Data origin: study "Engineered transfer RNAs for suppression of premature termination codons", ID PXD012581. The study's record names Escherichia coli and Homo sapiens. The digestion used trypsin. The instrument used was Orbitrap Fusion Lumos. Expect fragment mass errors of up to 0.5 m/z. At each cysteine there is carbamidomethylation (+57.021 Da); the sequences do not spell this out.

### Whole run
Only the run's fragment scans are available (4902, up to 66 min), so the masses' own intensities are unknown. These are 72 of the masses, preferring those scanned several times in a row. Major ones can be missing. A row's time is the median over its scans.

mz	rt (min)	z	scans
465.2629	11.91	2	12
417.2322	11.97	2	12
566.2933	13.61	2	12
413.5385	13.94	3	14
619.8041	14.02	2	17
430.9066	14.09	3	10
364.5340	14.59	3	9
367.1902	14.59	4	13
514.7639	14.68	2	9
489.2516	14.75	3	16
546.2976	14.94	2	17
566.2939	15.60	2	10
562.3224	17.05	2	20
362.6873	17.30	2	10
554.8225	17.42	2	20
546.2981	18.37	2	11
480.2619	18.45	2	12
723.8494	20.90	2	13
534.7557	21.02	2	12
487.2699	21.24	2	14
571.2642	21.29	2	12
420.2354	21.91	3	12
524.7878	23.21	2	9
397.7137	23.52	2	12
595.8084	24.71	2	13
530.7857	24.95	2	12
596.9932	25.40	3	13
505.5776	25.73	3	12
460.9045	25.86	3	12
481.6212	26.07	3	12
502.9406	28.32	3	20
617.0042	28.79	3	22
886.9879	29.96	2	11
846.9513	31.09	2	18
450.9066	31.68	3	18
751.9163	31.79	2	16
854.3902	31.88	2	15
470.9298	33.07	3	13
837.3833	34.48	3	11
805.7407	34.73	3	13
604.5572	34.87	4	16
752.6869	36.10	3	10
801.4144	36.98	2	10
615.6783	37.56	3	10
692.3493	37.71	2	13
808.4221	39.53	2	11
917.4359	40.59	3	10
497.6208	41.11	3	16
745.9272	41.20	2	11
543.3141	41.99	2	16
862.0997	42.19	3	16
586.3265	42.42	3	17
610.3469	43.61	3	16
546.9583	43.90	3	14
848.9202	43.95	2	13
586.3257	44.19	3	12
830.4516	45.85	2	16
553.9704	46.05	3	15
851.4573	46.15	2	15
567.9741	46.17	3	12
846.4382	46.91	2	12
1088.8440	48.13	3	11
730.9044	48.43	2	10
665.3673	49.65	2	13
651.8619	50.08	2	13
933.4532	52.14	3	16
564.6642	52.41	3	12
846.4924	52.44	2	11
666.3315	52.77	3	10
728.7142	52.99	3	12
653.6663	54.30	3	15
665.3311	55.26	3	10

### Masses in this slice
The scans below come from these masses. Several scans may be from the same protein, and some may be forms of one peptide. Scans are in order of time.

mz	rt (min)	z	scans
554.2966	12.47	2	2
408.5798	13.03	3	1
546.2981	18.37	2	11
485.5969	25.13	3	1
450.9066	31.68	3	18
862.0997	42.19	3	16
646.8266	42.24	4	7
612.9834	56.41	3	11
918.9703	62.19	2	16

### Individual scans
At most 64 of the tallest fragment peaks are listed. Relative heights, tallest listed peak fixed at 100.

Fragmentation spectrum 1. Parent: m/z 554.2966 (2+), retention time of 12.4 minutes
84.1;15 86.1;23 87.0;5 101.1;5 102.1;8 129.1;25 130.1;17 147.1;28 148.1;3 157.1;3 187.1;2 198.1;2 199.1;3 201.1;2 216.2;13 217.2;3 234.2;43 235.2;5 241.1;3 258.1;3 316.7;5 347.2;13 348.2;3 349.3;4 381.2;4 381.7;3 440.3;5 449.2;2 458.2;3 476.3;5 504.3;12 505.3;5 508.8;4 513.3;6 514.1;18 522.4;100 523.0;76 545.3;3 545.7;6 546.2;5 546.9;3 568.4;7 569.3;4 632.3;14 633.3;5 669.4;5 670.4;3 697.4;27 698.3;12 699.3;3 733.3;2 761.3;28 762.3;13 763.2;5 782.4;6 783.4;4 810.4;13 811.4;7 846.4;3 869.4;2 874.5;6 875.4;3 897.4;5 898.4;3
Annotated peaks:
* 147.1 = y1 +K
* 234.2 = y2 +S
* 347.2 = y3 +L
* 504.3 = b4
* 632.3 = b5 +Q
* 761.3 = b6 +E
* 874.5 = b7 +L
* 216.2 = y2-H2O
* 458.2 = y4-H2O
* 846.4 = a7
* 129.1 = a1 or y1-H2O
* 86.1 = imm. L/I
* 505.3 = b4 iso1
* 633.3 = b5 iso1
* 762.3 = b6 iso1
* 875.4 = b7 iso1
Hits:
1. RM(+15.99)TVQELSK 98%

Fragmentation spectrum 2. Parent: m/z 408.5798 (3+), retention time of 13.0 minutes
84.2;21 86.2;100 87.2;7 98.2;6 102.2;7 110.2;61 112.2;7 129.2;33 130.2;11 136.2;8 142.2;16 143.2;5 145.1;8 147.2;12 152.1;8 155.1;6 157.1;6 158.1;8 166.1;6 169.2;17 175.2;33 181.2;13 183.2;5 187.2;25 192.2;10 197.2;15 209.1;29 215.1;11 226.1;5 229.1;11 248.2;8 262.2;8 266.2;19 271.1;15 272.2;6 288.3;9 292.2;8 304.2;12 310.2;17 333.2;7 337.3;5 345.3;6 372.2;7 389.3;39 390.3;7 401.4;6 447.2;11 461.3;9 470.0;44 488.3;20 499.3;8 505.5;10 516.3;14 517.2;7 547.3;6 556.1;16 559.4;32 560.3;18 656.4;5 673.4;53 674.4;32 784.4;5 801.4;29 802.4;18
Annotated peaks:
* 175.2 = y1 +R
* 288.3 = y2 +L
* 389.3 = y3 +T
* 488.3 = y4 +V
* 559.4 = y5 +A
* 673.4 = y6 +N
* 801.4 = y7 +K
* 401.4 = y7^2
* 470.0 = y8^2 +H
* 505.5 = y9^2 +A
* 556.1 = y10^2 +T
* 215.1 = b2 +LT
* 333.2 = b6^2
* 157.1 = y1-H2O
* 158.1 = y1-NH3
* 656.4 = y6-NH3
* 197.2 = b2-H2O
* 516.3 = b10-H2O^2
* 187.2 = a2
* 86.2 = imm. L/I
* 110.2 = imm. H
* 390.3 = y3 iso1
* 802.4 = y7 iso1
Hits:
1. LTAHKNAVTLR 99%

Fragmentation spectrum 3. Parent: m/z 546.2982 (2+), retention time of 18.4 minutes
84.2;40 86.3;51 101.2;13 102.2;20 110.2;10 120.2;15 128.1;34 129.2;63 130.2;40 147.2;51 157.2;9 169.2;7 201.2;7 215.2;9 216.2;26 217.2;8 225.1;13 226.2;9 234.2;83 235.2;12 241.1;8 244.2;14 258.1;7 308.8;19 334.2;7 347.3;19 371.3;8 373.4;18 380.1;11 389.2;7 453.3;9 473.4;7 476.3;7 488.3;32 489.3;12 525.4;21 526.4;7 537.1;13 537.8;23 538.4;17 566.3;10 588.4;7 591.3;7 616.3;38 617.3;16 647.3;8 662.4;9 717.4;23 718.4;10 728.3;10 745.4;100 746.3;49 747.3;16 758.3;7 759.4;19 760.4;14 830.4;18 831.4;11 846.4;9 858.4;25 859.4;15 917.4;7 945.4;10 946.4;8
Compared with scan 1, this peptide measures about 16.00 Da lighter. Shared peaks include scan 1's y1, y2 and y3. Moved by the same mass: that scan's b4 to 488.3, b5 to 616.3, b6 to 745.4, b7 to 858.4.
Annotated peaks:
* 147.2 = y1 +K
* 234.2 = y2 +S
* 347.3 = y3 +L
* 476.3 = y4 +E
* 389.2 = b3 +RMT
* 488.3 = b4 +V
* 616.3 = b5 +Q
* 308.8 = b5^2
* 745.4 = b6 +E
* 373.4 = b6^2
* 858.4 = b7 +L
* 945.4 = b8 +S
* 473.4 = b8^2
* 216.2 = y2-H2O
* 917.4 = y8-H2O
* 371.3 = b3-H2O
* 728.3 = b6-NH3
* 129.2 = a1
* 588.4 = a5
* 717.4 = a6
* 86.3 = imm. L/I
* 489.3 = b4 iso1
* 617.3 = b5 iso1
* 746.3 = b6 iso1
* 859.4 = b7 iso1
* 946.4 = b8 iso1
Hits:
1. RMTVQELSK 99%

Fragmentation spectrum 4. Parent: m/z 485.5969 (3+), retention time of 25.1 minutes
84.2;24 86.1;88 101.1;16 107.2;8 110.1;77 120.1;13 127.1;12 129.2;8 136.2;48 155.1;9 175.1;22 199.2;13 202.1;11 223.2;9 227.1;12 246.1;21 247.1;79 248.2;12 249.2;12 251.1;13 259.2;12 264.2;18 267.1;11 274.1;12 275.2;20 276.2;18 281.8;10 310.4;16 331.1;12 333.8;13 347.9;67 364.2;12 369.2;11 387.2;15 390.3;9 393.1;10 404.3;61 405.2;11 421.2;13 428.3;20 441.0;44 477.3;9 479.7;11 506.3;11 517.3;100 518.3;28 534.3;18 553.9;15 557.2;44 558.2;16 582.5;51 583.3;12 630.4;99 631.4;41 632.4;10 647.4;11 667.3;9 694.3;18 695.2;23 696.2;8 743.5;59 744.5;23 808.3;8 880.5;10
Annotated peaks:
* 175.1 = y1 +R
* 276.2 = y2 +T
* 404.3 = y3 +Q
* 517.3 = y4 +I
* 630.4 = y5 +I
* 743.5 = y6 +L
* 880.5 = y7 +H
* 441.0 = y7^2
* 553.9 = y9^2 +PE
* 582.5 = y10^2 +G
* 387.2 = y3-NH3
* 274.1 = b2-H2O
* 275.2 = b2-NH3
* 331.1 = b3-H2O
* 694.3 = b6-H2O
* 347.9 = b6-H2O^2
* 808.3 = b7-NH3
* 101.1 = a1
* 264.2 = a2
* 259.2 = y2-NH3 or y4^2
* 479.7 = precursor-H2O^3
* 86.1 = imm. L/I
* 110.1 = imm. H
* 136.2 = imm. Y
* 405.2 = y3 iso1
* 518.3 = y4 iso1
* 631.4 = y5 iso1
* 744.5 = y6 iso1
Hits:
1. QYGPEHLIIQTR 99%

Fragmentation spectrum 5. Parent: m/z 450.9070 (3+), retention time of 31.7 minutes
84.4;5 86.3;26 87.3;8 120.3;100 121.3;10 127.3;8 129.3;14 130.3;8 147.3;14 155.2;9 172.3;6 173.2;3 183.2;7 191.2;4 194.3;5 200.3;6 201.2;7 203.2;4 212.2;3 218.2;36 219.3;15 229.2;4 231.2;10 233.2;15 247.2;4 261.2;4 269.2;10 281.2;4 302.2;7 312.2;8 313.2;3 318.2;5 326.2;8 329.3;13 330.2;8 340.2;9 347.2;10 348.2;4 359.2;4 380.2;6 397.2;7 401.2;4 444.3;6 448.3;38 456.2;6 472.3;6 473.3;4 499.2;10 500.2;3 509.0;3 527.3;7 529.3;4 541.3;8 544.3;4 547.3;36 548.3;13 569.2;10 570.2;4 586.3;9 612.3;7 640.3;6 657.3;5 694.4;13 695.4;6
Annotated peaks:
* 147.3 = y1 +K
* 218.2 = y2 +A
* 347.2 = y3 +E
* 448.3 = y4 +T
* 547.3 = y5 +V
* 694.4 = y6 +F
* 261.2 = b2 +IF
* 318.2 = b3 +G
* 472.3 = b5 +PG
* 586.3 = b6 +N
* 657.3 = b7 +A
* 529.3 = y5-H2O
* 397.2 = b4-H2O
* 233.2 = a2
* 329.3 = b7^2 or y3-H2O
* 120.3 = imm. F
* 548.3 = y5 iso1
* 695.4 = y6 iso1
Hits:
1. IFGPGNAFVTEAK 99%

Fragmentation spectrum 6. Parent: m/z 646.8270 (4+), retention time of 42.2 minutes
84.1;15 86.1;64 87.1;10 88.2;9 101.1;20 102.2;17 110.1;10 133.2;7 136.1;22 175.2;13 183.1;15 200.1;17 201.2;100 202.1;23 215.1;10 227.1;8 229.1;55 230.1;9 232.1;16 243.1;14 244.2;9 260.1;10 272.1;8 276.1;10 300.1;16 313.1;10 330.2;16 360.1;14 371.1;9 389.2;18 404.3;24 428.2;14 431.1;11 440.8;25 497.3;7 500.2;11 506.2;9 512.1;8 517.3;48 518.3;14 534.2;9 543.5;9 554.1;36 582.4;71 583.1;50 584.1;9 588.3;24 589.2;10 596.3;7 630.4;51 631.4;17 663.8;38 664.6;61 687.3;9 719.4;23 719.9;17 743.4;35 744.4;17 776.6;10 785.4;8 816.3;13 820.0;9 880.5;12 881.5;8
Compared with scan 4, this peptide measures about 1129.51 Da heavier. Recurring here: scan 4's y3, y4, y5, y6, y7, y7^2, y9^2 and y10^2.
Annotated peaks:
* 175.2 = y1 +R
* 276.1 = y2 +T
* 404.3 = y3 +Q
* 517.3 = y4 +I
* 630.4 = y5 +I
* 743.4 = y6 +L
* 880.5 = y7 +H
* 440.8 = y7^2
* 554.1 = y9^2 +PE
* 582.4 = y10^2 +G
* 663.8 = y11^2 +Y
* 785.4 = y13^2 +NQ
* 229.1 = b2 +DL
* 300.1 = b3 +A
* 428.2 = b4 +Q
* 588.3 = b5 +C
* 687.3 = b6 +V
* 816.3 = b7 +E
* 500.2 = y4-NH3
* 201.2 = a2
* 272.1 = a3
* 86.1 = imm. L/I
* 110.1 = imm. H
* 136.1 = imm. Y
* 518.3 = y4 iso1
* 589.2 = b5 iso1
* 631.4 = y5 iso1
* 744.4 = y6 iso1
* 881.5 = y7 iso1
Hits:
1. DLAQCVEISNQYGPEHLIIQTR 99%

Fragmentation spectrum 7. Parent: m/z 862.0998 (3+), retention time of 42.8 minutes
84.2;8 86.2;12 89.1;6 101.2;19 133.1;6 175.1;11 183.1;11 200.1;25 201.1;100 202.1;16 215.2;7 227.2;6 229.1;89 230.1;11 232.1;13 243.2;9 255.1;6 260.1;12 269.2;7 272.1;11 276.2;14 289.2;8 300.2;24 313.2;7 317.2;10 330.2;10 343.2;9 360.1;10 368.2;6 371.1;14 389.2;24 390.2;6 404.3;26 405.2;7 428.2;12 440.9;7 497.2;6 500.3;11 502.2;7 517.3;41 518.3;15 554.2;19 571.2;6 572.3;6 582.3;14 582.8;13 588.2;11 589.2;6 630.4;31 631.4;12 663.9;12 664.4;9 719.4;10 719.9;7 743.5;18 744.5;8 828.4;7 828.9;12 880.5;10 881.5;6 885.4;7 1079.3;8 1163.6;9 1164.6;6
The same neutral mass as scan 6, at another charge. The peaks in common include scan 6's y3, y4, y5, y6, y7, y7^2, y10^2 and y11^2.
Annotated peaks:
* 175.1 = y1 +R
* 276.2 = y2 +T
* 404.3 = y3 +Q
* 517.3 = y4 +I
* 630.4 = y5 +I
* 743.5 = y6 +L
* 880.5 = y7 +H
* 440.9 = y7^2
* 1163.6 = y10 +GPE
* 582.3 = y10^2
* 663.9 = y11^2 +Y
* 828.9 = y14^2 +SNQ
* 1079.3 = y18^2
* 229.1 = b2 +DL
* 300.2 = b3 +A
* 428.2 = b4 +Q
* 588.2 = b5 +C
* 500.3 = y4-NH3
* 571.2 = b5-NH3
* 201.1 = a2
* 272.1 = a3
* 86.2 = imm. L/I
* 405.2 = y3 iso1
* 518.3 = y4 iso1
* 631.4 = y5 iso1
* 744.5 = y6 iso1
* 881.5 = y7 iso1
* 1164.6 = y10 iso1
Hits:
1. DLAQCVEISNQYGPEHLIIQTR 99%

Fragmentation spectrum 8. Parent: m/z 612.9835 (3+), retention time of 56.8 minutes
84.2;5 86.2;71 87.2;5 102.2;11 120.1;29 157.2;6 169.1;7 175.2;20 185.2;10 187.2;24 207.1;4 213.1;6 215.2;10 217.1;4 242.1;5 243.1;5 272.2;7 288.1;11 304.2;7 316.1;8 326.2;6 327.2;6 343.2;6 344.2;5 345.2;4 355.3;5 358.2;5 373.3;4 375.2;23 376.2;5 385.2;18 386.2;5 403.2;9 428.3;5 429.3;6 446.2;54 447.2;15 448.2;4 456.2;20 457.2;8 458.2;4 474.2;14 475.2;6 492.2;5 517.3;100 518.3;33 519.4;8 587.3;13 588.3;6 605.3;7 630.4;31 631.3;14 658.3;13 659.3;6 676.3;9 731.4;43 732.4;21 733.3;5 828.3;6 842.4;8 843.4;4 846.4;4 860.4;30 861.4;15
Annotated peaks:
* 175.2 = y1 +R
* 304.2 = y2 +E
* 375.2 = y3 +A
* 446.2 = y4 +A
* 517.3 = y5 +A
* 630.4 = y6 +L
* 731.4 = y7 +T
* 860.4 = y8 +E
* 187.2 = b2 +EG
* 492.2 = b5 +FSA
* 605.3 = b6 +L
* 676.3 = b7 +A
* 157.2 = y1-H2O
* 428.3 = y4-H2O
* 429.3 = y4-NH3
* 842.4 = y8-H2O
* 169.1 = b2-H2O
* 316.1 = b3-H2O
* 403.2 = b4-H2O
* 474.2 = b5-H2O
* 587.3 = b6-H2O
* 658.3 = b7-H2O
* 846.4 = b9-H2O
* 86.2 = imm. L/I
* 120.1 = imm. F
* 376.2 = y3 iso1
* 447.2 = y4 iso1
* 475.2 = b5-H2O iso1
* 518.3 = y5 iso1
* 588.3 = b6-H2O iso1
* 631.3 = y6 iso1
* 659.3 = b7-H2O iso1
* 732.4 = y7 iso1
* 843.4 = y8-H2O iso1
* 861.4 = y8 iso1
Hits:
1. EGFSALASTIETLAAAER 99%

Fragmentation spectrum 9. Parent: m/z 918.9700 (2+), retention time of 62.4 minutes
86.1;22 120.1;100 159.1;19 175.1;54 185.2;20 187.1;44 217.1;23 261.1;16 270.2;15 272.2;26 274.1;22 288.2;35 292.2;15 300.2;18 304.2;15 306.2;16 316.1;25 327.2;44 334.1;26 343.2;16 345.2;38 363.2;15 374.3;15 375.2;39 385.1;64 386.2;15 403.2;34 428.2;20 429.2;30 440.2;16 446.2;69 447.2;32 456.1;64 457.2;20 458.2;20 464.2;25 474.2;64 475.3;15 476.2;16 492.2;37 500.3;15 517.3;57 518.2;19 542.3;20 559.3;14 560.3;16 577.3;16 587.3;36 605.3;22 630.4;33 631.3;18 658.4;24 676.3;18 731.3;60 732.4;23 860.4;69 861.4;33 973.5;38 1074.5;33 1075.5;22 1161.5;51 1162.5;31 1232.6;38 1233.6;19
The same neutral mass as scan 8, at another charge, but 6 min later. Shared peaks include scan 8's y1, y2, y3, y4, y5, y6, y7 and y8.
Annotated peaks:
* 175.1 = y1 +R
* 304.2 = y2 +E
* 375.2 = y3 +A
* 446.2 = y4 +A
* 517.3 = y5 +A
* 630.4 = y6 +L
* 731.3 = y7 +T
* 860.4 = y8 +E
* 973.5 = y9 +I
* 1074.5 = y10 +T
* 1161.5 = y11 +S
* 1232.6 = y12 +A
* 187.1 = b2 +EG
* 334.1 = b3 +F
* 492.2 = b5 +SA
* 605.3 = b6 +L
* 676.3 = b7 +A
* 428.2 = y4-H2O
* 429.2 = y4-NH3
* 500.3 = y5-NH3
* 316.1 = b3-H2O
* 403.2 = b4-H2O
* 474.2 = b5-H2O
* 587.3 = b6-H2O
* 658.4 = b7-H2O
* 159.1 = a2
* 306.2 = a3
* 464.2 = a5
* 577.3 = a6
* 86.1 = imm. L/I
* 120.1 = imm. F
* 475.3 = b5-H2O iso1
* 518.2 = y5 iso1
* 631.3 = y6 iso1
* 732.4 = y7 iso1
* 861.4 = y8 iso1
* 1075.5 = y10 iso1
* 1162.5 = y11 iso1
* 1233.6 = y12 iso1
Hits:
1. EGFSALASTIETLAAAER 99%

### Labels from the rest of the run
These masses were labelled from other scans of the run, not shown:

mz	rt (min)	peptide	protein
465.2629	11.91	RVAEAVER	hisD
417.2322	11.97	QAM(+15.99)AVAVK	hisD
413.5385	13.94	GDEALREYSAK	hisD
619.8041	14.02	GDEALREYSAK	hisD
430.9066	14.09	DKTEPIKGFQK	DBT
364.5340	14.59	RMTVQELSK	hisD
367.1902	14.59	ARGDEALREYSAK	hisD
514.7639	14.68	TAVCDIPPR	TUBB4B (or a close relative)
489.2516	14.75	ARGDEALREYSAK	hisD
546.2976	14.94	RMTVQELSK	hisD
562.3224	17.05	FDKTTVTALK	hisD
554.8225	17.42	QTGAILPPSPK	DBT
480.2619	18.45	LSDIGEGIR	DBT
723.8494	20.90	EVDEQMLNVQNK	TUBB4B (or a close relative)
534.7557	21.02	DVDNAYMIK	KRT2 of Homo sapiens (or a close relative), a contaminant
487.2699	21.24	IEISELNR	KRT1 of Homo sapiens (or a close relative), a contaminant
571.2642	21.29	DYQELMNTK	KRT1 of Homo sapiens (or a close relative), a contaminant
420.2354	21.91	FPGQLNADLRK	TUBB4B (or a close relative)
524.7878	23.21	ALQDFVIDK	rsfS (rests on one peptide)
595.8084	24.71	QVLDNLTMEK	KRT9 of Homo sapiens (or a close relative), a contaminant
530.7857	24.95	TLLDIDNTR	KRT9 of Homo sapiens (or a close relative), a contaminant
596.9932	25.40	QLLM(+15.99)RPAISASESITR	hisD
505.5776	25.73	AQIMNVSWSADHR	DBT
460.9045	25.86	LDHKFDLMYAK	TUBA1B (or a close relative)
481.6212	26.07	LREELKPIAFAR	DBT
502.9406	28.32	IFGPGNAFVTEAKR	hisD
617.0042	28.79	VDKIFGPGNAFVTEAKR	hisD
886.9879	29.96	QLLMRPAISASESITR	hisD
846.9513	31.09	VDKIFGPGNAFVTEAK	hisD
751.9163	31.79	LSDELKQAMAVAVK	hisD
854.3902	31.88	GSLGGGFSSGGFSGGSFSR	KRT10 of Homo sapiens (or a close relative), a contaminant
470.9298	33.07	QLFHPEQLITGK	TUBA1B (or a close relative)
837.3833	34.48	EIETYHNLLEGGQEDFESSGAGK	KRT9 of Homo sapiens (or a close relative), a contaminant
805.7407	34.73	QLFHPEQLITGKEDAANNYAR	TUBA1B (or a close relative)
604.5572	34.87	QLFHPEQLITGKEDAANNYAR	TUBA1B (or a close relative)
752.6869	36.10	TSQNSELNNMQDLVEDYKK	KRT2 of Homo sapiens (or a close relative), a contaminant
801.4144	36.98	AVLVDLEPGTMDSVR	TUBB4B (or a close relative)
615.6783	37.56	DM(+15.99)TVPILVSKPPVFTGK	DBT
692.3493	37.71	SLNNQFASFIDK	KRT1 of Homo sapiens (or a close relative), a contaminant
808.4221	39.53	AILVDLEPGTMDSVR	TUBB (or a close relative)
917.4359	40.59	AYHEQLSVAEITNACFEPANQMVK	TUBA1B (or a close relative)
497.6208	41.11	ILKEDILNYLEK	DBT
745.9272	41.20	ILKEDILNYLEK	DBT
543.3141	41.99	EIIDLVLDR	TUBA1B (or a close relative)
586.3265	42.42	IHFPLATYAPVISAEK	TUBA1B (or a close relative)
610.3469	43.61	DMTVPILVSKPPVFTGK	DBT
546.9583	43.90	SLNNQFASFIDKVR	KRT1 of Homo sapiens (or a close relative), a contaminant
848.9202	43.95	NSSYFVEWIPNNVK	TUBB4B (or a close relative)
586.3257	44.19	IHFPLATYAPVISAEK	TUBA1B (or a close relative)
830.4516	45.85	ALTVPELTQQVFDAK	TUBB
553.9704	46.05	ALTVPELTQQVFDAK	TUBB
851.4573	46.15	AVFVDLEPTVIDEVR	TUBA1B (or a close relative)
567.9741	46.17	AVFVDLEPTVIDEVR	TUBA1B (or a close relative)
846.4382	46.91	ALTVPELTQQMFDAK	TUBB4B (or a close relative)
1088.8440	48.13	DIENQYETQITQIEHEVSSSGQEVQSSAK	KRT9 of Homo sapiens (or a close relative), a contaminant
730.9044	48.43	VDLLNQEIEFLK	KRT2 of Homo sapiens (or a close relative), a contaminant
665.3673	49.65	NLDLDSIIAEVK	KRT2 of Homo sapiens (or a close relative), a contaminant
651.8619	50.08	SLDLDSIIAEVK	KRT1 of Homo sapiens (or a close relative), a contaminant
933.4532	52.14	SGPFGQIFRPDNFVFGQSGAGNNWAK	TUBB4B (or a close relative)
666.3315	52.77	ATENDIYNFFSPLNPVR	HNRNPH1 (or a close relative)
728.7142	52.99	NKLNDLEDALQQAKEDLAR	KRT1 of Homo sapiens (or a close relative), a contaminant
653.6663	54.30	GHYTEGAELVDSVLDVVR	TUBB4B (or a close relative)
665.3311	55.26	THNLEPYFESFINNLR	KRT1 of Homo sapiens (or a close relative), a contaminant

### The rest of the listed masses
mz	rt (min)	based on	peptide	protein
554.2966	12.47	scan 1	RM(+15.99)TVQELSK	hisD
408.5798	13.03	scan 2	LTAHKNAVTLR	hisD
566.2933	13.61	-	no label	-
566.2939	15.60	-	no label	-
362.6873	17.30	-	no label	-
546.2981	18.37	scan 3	RMTVQELSK	hisD
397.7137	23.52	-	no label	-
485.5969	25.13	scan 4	QYGPEHLIIQTR	hisD
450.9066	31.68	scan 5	IFGPGNAFVTEAK	hisD
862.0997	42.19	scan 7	DLAQCVEISNQYGPEHLIIQTR	hisD
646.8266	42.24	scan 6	DLAQCVEISNQYGPEHLIIQTR	hisD
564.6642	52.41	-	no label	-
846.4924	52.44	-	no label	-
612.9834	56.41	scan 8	EGFSALASTIETLAAAER	hisD
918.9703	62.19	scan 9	EGFSALASTIETLAAAER	hisD

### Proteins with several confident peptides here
- Scans 1, 2, 3, 4, 5, 6, 7, 8 and 9: 6 peptides of Histidinol dehydrogenase (hisD, P06988, Escherichia coli). These scans cover residues 206-218, 312-333 and 389-426 of its 434 residues.